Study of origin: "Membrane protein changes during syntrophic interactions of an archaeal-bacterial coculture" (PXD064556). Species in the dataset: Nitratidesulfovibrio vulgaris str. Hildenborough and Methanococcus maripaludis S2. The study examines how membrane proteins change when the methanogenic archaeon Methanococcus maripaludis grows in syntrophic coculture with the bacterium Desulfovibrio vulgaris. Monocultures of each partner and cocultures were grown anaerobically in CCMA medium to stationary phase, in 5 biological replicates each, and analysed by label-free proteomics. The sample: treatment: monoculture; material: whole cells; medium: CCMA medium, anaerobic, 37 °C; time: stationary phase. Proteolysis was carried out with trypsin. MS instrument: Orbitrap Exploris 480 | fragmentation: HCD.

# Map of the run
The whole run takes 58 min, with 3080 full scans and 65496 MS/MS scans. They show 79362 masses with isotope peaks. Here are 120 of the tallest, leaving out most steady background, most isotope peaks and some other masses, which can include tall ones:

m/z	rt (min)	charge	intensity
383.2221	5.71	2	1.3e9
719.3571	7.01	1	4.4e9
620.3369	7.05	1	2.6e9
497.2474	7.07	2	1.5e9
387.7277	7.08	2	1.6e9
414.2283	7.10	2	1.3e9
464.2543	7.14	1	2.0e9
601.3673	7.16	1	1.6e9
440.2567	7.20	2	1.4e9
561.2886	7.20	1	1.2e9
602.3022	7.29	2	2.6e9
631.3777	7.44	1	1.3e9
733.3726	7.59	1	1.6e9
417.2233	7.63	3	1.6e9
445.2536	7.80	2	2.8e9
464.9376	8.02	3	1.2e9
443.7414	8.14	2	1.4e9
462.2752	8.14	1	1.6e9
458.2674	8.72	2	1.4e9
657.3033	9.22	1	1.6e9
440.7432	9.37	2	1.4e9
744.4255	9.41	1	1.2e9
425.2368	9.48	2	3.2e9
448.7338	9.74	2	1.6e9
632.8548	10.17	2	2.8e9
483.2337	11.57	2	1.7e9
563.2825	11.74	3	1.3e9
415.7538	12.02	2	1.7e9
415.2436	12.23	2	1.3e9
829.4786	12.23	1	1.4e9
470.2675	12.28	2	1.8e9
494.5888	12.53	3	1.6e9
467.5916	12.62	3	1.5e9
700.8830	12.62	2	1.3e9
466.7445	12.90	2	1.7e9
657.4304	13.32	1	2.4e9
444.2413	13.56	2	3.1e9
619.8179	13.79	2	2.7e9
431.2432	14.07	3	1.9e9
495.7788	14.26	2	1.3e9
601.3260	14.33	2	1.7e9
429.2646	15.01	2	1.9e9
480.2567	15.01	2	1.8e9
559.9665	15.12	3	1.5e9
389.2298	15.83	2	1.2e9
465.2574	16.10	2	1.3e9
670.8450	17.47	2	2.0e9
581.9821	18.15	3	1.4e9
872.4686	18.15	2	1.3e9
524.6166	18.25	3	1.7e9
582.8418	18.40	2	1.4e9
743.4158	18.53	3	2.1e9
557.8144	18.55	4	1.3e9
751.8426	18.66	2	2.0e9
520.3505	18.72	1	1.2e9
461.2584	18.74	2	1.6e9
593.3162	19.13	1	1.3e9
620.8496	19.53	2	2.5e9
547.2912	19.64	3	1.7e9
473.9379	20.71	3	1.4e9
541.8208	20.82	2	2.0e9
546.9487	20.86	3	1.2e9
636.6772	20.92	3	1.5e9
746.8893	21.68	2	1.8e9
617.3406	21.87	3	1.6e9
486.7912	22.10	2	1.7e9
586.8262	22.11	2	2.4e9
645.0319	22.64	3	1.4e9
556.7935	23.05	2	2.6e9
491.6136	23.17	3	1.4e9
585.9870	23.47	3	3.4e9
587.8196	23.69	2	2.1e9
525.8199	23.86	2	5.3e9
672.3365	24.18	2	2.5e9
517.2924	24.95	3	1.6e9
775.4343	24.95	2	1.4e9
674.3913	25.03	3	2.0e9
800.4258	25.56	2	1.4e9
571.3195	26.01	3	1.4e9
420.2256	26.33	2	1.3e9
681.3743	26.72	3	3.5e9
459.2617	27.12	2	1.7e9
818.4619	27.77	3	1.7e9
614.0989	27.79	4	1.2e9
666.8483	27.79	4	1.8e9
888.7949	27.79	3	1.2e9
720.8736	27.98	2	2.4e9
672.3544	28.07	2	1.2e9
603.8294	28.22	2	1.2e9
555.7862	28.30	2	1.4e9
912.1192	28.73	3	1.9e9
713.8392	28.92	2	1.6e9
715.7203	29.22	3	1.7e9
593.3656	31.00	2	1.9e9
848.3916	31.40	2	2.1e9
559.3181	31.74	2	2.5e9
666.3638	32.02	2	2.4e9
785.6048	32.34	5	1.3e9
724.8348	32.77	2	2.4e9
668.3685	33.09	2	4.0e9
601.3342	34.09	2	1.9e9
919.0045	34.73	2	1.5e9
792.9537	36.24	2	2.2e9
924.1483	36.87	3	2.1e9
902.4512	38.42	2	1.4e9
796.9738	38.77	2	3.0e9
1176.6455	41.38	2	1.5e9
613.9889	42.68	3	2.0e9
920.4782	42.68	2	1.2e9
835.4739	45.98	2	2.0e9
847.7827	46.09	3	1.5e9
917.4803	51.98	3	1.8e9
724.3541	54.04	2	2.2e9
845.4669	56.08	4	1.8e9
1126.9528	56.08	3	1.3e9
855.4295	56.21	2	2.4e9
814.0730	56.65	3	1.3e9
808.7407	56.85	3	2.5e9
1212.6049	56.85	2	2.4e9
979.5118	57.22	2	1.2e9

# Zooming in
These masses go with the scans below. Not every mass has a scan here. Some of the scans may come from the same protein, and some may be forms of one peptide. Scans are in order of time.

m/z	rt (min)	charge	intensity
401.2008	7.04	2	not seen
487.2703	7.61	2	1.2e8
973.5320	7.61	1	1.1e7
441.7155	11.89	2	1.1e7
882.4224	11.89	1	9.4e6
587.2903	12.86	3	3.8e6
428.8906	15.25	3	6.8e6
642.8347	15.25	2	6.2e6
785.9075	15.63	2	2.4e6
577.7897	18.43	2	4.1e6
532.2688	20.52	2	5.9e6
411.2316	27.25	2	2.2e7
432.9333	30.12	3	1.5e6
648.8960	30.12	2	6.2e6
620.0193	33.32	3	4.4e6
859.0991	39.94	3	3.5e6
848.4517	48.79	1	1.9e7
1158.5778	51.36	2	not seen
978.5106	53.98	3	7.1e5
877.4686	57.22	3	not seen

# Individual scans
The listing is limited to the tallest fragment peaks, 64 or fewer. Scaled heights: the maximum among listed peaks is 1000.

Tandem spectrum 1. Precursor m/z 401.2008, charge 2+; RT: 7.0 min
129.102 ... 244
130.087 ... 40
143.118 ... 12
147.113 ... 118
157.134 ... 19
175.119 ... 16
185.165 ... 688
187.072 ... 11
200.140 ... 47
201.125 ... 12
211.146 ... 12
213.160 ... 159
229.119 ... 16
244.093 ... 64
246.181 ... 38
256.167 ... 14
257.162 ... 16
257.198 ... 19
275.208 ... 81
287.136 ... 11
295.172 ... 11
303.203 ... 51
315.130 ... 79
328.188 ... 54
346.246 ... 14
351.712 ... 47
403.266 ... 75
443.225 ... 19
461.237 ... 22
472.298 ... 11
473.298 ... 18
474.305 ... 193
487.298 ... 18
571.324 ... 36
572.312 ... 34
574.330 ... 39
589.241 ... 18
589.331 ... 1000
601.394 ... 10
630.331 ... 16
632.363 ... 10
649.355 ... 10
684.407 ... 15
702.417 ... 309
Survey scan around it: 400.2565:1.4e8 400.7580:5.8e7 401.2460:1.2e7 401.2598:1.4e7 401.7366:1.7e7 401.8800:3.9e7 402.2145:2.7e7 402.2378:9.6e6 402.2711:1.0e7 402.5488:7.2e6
Best match: no confident match

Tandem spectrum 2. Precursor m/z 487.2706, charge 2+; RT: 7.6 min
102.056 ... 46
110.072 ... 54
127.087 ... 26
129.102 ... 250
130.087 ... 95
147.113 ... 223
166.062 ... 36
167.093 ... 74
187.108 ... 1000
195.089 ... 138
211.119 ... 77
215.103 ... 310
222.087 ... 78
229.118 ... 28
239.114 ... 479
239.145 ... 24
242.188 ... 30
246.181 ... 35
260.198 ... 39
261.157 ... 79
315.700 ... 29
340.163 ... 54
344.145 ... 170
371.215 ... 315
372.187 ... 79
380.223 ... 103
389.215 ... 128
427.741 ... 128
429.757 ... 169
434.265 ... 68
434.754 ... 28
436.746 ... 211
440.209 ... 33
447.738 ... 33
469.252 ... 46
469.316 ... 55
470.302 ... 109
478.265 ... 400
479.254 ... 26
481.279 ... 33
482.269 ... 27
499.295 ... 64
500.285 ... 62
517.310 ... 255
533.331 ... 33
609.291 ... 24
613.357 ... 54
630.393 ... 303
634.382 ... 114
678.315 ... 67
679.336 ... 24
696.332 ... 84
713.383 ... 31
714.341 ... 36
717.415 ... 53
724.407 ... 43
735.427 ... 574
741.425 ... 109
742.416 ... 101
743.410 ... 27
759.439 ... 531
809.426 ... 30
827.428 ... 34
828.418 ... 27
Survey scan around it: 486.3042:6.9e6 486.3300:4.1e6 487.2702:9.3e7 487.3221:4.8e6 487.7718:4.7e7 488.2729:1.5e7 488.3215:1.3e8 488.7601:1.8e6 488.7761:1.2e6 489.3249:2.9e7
Best match: THTTVSSIK
Posterior probability: 99%
Close rivals: nothing close
Labelled peaks: {"147.113": "y1", "260.198": "y2", "434.265": "y4", "533.331": "y5", "634.382": "y6", "735.427": "y7", "436.746": "y8 2+", "239.114": "b2", "340.163": "b3", "714.341": "b7", "827.428": "b8", "129.102": "y1-H2O", "130.087": "y1-NH3", "242.188": "y2-H2O", "717.415": "y7-H2O", "427.741": "y8-H2O 2+", "696.332": "b7-H2O", "809.426": "b8-H2O", "211.119": "a2", "478.265": "precursor-H2O 2+", "110.072": "H immonium"}
Probably mixed in: DVEIKQNK, charge 2, m/z 487.27; its peaks: b2 215.103, y2 261.157, b3 344.145, y3 389.215, y4 517.310, y5 630.393, b6 713.383, y6 759.439

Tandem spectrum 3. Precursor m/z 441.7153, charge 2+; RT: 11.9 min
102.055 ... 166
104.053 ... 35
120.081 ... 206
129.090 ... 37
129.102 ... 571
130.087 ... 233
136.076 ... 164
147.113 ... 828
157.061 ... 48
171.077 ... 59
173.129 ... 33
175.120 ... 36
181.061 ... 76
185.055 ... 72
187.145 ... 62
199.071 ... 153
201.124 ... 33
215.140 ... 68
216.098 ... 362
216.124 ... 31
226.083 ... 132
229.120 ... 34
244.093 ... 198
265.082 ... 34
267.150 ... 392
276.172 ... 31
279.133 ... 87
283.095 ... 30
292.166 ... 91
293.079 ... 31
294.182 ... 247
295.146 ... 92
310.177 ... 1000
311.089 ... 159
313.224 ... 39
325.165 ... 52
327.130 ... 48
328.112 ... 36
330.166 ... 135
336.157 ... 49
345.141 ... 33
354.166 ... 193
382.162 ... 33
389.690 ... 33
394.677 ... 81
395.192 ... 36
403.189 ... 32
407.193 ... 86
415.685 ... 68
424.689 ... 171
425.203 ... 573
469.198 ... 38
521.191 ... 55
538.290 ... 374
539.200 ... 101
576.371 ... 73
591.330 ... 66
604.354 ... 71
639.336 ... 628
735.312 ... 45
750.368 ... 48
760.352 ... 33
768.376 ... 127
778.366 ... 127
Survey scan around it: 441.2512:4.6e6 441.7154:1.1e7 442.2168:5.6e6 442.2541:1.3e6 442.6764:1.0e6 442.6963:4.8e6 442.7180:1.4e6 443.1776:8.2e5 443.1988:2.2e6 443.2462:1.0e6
Best match: NETIDYK
Posterior probability: 99%
Close rivals: nothing close
Labelled peaks: {"147.113": "y1", "310.177": "y2", "425.203": "y3", "538.290": "y4", "639.336": "y5", "768.376": "y6", "244.093": "b2", "345.141": "b3", "129.102": "y1-H2O", "130.087": "y1-NH3", "292.166": "y2-H2O", "407.193": "y3-H2O", "750.368": "y6-H2O", "226.083": "b2-H2O", "327.130": "b3-H2O", "328.112": "b3-NH3", "216.098": "a2", "187.145": "internal TI-CO", "201.124": "internal ID-CO", "215.140": "internal TI", "229.120": "internal ID", "330.166": "internal TID", "102.055": "E immonium", "136.076": "Y immonium"}

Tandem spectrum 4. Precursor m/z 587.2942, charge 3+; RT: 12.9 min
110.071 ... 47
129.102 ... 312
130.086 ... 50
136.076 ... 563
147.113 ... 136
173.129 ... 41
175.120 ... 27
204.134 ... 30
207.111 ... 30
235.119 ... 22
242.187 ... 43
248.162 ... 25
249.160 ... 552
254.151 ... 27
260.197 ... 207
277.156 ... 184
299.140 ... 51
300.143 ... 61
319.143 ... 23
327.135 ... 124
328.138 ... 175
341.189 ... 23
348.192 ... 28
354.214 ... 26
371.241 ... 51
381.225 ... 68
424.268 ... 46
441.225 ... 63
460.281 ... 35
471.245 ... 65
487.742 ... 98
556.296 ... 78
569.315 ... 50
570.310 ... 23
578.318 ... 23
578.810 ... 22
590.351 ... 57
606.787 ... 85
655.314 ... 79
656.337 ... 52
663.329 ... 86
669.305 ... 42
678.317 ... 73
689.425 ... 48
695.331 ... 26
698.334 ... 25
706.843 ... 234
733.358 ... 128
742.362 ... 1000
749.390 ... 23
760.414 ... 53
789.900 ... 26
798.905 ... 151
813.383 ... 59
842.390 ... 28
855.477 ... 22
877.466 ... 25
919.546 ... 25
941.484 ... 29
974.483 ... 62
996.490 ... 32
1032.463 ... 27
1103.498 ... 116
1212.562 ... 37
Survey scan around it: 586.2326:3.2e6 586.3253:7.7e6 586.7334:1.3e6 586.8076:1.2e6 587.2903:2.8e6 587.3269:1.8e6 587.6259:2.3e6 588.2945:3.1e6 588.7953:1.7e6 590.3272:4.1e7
Best match: YLASLSESERENPHK
Posterior probability: 99%
Close rivals: nothing close
Labelled peaks: {"147.113": "y1", "381.225": "y3", "996.490": "y8", "1212.562": "y10", "606.787": "y10 2+", "663.329": "y11 2+", "706.843": "y12 2+", "742.362": "y13 2+", "798.905": "y14 2+", "277.156": "b2", "348.192": "b3", "129.102": "y1-H2O", "130.086": "y1-NH3", "698.334": "y12-NH3 2+", "733.358": "y13-H2O 2+", "789.900": "y14-H2O 2+", "249.160": "a2", "235.119": "internal PH", "110.071": "H immonium", "136.076": "Y immonium"}

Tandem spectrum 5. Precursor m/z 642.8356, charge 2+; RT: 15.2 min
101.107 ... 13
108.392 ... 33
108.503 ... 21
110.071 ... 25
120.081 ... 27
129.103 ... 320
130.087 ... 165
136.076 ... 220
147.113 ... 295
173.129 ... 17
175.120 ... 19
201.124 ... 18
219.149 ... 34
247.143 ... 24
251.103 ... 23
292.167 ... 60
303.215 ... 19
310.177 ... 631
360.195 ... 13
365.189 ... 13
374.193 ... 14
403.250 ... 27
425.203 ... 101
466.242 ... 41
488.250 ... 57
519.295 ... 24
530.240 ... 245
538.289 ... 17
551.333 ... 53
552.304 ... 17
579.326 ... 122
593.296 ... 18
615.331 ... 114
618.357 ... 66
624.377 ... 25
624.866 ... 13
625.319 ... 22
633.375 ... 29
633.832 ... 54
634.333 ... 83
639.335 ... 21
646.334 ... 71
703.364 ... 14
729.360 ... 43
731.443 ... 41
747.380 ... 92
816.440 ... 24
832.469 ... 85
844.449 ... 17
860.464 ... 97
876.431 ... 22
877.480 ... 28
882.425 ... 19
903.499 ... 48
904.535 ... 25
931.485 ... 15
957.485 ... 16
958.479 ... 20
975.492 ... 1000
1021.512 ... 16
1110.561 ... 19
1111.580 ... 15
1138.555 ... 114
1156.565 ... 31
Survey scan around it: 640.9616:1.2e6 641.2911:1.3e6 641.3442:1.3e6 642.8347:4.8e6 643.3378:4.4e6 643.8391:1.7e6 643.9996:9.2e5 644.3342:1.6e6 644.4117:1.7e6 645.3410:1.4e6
Compared with scan 3, the neutral mass is about 402.24 Da heavier. The peaks in common include that scan's y1, y2, y3, y4 and y5. Shifted by that mass: that scan's b2 to 646.334 (b5 here), b3 to 747.380 (b6 here).
Best match: VFRNETIDYK
Posterior probability: 99%
Close rivals: nothing close
Labelled peaks: {"147.113": "y1", "310.177": "y2", "425.203": "y3", "538.289": "y4", "639.335": "y5", "882.425": "y7", "593.296": "y9 2+", "247.143": "b2", "403.250": "b3", "646.334": "b5", "747.380": "b6", "374.193": "b6 2+", "860.464": "b7", "975.492": "b8", "488.250": "b8 2+", "1138.555": "b9", "129.103": "y1-H2O", "130.087": "y1-NH3", "292.167": "y2-H2O", "365.189": "b6-H2O 2+", "957.485": "b8-H2O", "219.149": "a2", "832.469": "a7", "1110.561": "a9", "633.832": "precursor-H2O 2+", "101.107": "K immonium", "120.081": "F immonium", "136.076": "Y immonium", "634.333": "precursor-H2O 2+ iso1"}

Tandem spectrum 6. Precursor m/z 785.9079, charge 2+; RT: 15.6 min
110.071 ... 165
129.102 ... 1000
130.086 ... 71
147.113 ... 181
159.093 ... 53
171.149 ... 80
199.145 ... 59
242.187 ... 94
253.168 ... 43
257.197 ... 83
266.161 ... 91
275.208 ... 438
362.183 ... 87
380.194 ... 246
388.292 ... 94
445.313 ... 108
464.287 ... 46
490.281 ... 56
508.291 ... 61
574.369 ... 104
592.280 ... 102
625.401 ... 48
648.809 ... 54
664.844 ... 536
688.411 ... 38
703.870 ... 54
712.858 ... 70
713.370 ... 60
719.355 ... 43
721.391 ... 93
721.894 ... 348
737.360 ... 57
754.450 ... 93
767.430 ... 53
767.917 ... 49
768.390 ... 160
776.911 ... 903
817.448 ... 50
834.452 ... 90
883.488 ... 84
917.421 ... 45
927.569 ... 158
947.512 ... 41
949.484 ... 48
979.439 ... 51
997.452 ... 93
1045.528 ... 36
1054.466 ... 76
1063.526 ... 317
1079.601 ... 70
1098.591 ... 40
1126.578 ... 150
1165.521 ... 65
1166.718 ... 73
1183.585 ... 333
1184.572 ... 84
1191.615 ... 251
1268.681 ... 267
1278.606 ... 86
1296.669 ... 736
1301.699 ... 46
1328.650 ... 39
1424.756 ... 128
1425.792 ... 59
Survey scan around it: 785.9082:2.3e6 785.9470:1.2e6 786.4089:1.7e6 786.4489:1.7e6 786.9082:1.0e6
Best match: ELHKNDMEWLKK
Posterior probability: 99%
Close rivals: nothing close
Labelled peaks: {"147.113": "y1", "275.208": "y2", "388.292": "y3", "574.369": "y4", "834.452": "y6", "949.484": "y7", "1063.526": "y8", "1191.615": "y9", "664.844": "y10 2+", "721.391": "y11 2+", "380.194": "b3", "508.291": "b4", "737.360": "b6", "997.452": "b8", "648.809": "b10 2+", "712.858": "b11 2+", "129.102": "y1-H2O", "130.086": "y1-NH3", "257.197": "y2-H2O", "1045.528": "y8-H2O", "1424.756": "y11-NH3", "362.183": "b3-H2O", "490.281": "b4-H2O", "719.355": "b6-H2O", "979.439": "b8-H2O", "1165.521": "b9-H2O", "1278.606": "b10-H2O", "776.911": "precursor-H2O 2+", "242.187": "internal LK", "266.161": "internal HK", "110.071": "H immonium", "159.093": "W immonium"}

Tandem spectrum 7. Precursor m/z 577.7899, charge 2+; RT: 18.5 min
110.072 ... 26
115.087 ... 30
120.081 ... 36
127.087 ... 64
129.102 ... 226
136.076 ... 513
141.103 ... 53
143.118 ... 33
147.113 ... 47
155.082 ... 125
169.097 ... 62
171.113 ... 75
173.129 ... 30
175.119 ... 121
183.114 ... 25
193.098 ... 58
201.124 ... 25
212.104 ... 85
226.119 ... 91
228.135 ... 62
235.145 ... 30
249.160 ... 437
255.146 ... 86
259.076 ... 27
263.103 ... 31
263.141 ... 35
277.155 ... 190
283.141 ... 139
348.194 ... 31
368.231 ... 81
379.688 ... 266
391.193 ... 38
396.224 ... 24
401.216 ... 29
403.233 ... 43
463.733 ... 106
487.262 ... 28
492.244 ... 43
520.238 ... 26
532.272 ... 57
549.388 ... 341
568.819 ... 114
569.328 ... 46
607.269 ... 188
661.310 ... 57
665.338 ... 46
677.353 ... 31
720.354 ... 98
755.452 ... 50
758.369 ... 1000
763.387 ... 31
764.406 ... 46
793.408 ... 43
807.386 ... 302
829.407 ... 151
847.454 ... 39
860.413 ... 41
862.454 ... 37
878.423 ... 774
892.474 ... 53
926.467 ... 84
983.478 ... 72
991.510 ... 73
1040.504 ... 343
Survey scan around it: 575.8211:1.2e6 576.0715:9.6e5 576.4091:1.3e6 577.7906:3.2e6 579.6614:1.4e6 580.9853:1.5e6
Relative to scan 4, this peptide measures about 605.30 Da lighter. The peaks in common include scan 4's b2 and b3. Moved by the same mass: that scan's y8 to 391.193 (y3 here), y10 to 607.269 (y5 here).
Best match: YLASLSESER
Posterior probability: 99%
Close rivals: nothing close
Labelled peaks: {"175.119": "y1", "391.193": "y3", "520.238": "y4", "607.269": "y5", "720.354": "y6", "807.386": "y7", "878.423": "y8", "991.510": "y9", "277.155": "b2", "348.194": "b3", "860.413": "y8-H2O", "249.160": "a2", "136.076": "Y immonium"}

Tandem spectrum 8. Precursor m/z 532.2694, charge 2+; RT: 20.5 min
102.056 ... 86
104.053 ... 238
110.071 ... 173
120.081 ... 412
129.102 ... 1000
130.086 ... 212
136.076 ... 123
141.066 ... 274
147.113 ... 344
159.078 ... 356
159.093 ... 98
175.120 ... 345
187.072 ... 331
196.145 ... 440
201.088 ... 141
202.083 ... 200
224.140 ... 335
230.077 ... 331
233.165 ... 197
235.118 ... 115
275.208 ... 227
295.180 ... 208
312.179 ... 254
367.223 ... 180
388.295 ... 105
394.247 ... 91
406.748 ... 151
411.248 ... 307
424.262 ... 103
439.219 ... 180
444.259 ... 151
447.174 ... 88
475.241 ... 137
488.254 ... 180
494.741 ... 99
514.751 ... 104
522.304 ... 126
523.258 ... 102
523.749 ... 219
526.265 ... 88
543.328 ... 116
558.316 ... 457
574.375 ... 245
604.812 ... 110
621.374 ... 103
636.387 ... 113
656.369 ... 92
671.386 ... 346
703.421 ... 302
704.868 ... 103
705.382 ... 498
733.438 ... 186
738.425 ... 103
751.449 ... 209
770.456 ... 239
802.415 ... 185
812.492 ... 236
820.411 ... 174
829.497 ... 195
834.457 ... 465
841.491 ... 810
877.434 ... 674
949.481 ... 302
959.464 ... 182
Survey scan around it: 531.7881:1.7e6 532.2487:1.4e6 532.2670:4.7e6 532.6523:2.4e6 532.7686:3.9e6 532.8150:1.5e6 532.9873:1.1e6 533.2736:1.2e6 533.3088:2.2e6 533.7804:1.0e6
Relative to scan 6, this peptide measures about 507.28 Da lighter. Recurring here: scan 6's y1, y2, y3, y4, y6 and y7. Moved by the same mass: that scan's b6 to 230.077 (b2 here).
Best match: NDMEWLKK
Posterior probability: 99%
Close rivals: nothing close
Labelled peaks: {"147.113": "y1", "275.208": "y2", "388.295": "y3", "574.375": "y4", "703.421": "y5", "834.457": "y6", "949.481": "y7", "475.241": "y7 2+", "230.077": "b2", "129.102": "y1-H2O", "130.086": "y1-NH3", "202.083": "a2", "523.258": "precursor-H2O 2+", "523.749": "precursor-NH3 2+", "102.056": "E immonium", "104.053": "M immonium", "159.093": "W immonium"}
Probably mixed in: GEGDFFVHR, charge 2, m/z 532.25; its peaks: y1 175.120, b2 187.072, y2 312.179, y3 411.248, y4 558.316, y5 705.382, y6 820.411, y7 877.434

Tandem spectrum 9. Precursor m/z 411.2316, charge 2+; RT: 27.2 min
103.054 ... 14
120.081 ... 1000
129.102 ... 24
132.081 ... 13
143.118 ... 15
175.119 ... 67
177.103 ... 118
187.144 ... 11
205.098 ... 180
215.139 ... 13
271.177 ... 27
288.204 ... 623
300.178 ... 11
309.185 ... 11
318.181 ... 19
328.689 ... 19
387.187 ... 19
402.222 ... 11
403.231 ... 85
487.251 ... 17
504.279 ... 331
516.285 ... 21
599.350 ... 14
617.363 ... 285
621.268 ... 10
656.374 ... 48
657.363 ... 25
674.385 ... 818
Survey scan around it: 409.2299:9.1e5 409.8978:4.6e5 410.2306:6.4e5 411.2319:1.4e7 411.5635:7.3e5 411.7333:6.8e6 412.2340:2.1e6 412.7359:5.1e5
Best match: FGLTDIR
Posterior probability: 99%
Close rivals: nothing close
Labelled peaks: {"175.119": "y1", "288.204": "y2", "403.231": "y3", "504.279": "y4", "617.363": "y5", "309.185": "y5 2+", "674.385": "y6", "205.098": "b2", "318.181": "b3", "271.177": "y2-NH3", "487.251": "y4-NH3", "599.350": "y5-H2O", "300.178": "y5-H2O 2+", "656.374": "y6-H2O", "657.363": "y6-NH3", "328.689": "y6-H2O 2+", "177.103": "a2", "402.222": "precursor-H2O 2+", "187.144": "internal LT-CO", "215.139": "internal LT", "387.187": "internal GLTD", "120.081": "F immonium"}

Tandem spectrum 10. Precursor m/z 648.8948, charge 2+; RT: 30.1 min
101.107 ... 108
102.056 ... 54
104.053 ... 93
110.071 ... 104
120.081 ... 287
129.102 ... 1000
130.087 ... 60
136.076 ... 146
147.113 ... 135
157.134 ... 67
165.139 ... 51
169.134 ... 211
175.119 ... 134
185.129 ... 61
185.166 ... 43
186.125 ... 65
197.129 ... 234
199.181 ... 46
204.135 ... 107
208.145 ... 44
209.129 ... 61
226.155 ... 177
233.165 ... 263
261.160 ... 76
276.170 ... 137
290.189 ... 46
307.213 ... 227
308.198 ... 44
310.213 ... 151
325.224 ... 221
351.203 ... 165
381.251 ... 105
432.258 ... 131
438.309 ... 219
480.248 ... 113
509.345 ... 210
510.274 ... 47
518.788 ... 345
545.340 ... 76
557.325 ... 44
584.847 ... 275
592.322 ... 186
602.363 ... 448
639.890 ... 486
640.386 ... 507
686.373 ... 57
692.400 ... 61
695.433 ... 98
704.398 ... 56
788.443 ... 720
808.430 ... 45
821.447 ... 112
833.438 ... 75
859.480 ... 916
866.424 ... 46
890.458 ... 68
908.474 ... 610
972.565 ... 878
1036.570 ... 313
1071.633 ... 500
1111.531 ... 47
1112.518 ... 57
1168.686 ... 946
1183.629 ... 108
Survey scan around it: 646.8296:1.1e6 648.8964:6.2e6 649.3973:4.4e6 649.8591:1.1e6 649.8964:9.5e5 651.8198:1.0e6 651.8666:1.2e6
Best match: KPVLAWGIGLSR
Posterior probability: 99%
Close rivals: nothing close
Labelled peaks: {"175.119": "y1", "432.258": "y4", "545.340": "y5", "602.363": "y6", "788.443": "y7", "859.480": "y8", "972.565": "y9", "1071.633": "y10", "1168.686": "y11", "584.847": "y11 2+", "226.155": "b2", "325.224": "b3", "438.309": "b4", "509.345": "b5", "208.145": "b2-H2O", "209.129": "b2-NH3", "307.213": "b3-H2O", "308.198": "b3-NH3", "101.107": "a1", "639.890": "precursor-H2O 2+", "640.386": "precursor-NH3 2+", "157.134": "internal LA-CO", "169.134": "internal PV-CO", "185.129": "internal LA", "197.129": "internal PV", "310.213": "internal PVL", "381.251": "internal PVLA"}

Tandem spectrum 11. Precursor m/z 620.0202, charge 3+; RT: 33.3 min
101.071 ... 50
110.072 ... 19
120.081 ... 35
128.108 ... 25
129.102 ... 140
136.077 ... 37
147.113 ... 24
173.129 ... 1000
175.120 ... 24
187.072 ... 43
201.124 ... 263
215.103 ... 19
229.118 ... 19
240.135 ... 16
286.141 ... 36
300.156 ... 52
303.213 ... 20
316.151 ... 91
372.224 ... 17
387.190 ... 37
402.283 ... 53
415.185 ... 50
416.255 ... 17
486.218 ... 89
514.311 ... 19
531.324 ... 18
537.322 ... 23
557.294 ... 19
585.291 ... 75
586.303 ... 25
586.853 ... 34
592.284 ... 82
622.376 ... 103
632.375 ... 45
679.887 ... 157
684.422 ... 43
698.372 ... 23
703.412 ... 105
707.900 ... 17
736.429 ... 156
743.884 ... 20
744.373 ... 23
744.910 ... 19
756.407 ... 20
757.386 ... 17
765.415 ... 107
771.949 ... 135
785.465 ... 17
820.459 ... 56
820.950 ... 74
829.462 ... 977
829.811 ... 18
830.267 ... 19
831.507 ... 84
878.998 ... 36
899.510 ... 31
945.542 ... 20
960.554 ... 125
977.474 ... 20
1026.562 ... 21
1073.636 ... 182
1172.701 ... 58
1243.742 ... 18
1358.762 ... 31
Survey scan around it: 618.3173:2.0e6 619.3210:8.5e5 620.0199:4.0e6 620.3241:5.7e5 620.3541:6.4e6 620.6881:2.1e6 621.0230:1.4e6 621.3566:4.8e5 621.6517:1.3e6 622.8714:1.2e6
Best match: unidentified

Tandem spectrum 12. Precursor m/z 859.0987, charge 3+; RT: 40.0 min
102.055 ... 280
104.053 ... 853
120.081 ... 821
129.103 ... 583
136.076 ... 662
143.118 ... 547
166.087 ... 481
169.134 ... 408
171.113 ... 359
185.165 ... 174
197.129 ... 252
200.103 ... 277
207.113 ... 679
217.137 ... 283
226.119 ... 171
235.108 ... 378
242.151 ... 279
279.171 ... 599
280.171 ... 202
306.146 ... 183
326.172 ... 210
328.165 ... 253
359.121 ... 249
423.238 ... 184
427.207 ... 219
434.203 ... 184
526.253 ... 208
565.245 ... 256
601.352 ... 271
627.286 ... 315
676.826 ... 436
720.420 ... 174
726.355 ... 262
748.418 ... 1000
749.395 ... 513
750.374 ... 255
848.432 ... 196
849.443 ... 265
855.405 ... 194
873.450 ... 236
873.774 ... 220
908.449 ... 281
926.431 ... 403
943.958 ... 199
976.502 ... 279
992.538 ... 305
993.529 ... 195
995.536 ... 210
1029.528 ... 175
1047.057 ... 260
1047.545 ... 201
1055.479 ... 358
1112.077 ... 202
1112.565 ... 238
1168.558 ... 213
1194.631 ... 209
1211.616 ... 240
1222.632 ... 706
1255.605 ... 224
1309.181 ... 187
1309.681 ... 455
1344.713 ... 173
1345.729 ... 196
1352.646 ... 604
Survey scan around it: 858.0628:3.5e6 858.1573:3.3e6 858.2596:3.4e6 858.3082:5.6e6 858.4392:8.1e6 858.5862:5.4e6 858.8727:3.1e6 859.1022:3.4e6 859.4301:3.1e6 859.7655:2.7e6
Best match: IRPAYFPFTEPSLEAEVYMEGK picked at isotope +1
Posterior probability: 99%
Close rivals: nothing close
Labelled peaks: {"627.286": "y5", "726.355": "y6", "855.405": "y7", "926.431": "y8", "1055.479": "y9", "1168.558": "y10", "1255.605": "y11", "1352.646": "y12", "676.826": "y12 2+", "601.352": "b5", "748.418": "b6", "423.238": "b7 2+", "992.538": "b8", "1222.632": "b10", "129.103": "y1-H2O", "1112.565": "b19-H2O 2+", "720.420": "a6", "1194.631": "a10", "102.055": "E immonium", "104.053": "M immonium", "120.081": "F immonium", "136.076": "Y immonium"}

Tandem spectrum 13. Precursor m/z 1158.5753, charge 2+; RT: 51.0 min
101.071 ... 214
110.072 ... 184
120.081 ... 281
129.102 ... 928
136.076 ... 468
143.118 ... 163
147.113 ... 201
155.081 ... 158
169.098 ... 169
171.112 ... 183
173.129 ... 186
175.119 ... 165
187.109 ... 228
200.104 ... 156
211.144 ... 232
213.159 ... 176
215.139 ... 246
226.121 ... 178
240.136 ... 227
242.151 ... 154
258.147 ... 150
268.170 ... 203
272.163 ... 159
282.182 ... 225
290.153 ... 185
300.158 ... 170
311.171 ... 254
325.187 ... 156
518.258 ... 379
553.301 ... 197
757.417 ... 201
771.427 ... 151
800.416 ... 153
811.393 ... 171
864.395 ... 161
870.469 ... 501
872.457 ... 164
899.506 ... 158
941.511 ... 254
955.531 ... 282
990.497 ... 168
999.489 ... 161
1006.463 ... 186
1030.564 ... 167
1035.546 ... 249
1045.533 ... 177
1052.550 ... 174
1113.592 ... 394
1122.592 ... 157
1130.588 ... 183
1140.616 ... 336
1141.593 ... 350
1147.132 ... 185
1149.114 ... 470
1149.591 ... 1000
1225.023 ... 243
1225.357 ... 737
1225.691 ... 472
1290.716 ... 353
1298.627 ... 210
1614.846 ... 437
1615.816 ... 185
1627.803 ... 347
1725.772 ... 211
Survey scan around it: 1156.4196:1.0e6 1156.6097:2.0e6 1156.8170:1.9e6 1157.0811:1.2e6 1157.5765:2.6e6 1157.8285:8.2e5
Best match: unassigned

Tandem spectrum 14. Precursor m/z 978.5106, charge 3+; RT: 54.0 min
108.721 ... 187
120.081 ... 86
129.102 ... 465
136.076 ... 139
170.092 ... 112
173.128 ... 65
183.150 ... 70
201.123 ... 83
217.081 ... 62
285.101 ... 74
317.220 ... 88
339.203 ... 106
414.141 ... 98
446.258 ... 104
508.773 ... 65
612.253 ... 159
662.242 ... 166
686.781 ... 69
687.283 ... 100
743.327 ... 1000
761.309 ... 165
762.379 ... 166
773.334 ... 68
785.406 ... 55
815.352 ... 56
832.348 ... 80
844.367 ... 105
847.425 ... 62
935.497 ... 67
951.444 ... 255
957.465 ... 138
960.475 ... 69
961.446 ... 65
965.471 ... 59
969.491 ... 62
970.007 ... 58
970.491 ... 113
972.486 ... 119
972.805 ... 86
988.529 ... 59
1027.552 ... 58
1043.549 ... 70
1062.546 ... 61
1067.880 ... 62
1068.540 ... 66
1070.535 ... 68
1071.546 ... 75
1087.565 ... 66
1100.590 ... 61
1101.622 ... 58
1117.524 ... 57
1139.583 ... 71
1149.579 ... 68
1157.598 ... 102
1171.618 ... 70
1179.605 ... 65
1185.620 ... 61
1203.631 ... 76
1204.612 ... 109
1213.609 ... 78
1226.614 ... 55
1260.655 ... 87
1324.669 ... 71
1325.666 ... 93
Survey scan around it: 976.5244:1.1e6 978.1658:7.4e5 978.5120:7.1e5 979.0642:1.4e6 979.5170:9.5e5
Best match: no peptide assigned

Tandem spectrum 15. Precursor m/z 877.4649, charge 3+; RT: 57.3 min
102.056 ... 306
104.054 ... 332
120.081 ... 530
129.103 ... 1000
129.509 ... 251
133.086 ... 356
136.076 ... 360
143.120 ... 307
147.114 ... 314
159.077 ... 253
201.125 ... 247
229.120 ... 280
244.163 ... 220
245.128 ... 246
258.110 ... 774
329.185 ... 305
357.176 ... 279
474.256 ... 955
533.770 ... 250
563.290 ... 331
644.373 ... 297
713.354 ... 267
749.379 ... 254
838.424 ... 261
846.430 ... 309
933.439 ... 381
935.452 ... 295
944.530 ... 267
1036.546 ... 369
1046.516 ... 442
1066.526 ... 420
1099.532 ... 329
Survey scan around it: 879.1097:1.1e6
Best match: unassigned

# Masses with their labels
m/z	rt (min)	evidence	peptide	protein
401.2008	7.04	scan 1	unassigned	-
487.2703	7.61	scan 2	THTTVSSIK	pheS
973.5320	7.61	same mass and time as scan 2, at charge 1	THTTVSSIK	pheS
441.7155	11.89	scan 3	NETIDYK	pheS
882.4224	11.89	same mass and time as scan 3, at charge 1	NETIDYK	pheS
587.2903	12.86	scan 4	YLASLSESERENPHK	pheS
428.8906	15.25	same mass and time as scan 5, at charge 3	VFRNETIDYK	pheS
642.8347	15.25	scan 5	VFRNETIDYK	pheS
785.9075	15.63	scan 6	ELHKNDMEWLKK	pheS
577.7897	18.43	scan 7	YLASLSESER	pheS
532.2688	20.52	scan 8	NDMEWLKK	pheS
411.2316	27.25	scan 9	FGLTDIR	pheS
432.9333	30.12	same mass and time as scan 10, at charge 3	KPVLAWGIGLSR	pheS
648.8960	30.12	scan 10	KPVLAWGIGLSR	pheS
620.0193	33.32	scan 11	unassigned	-
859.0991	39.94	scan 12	IRPAYFPFTEPSLEAEVYMEGK picked at isotope +1	pheS
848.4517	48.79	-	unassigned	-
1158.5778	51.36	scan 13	unassigned	-
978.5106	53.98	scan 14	unassigned	-
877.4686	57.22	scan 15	unassigned	-

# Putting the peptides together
- Scans 2, 3, 4, 5, 6, 7, 8, 9, 10 and 12: 10 peptides of Phenylalanine--tRNA ligase alpha subunit (pheS, Q6LX56). These scans cover residues 337-360, 367-376, 416-437, 460-471 and 477-495 of its 500 residues.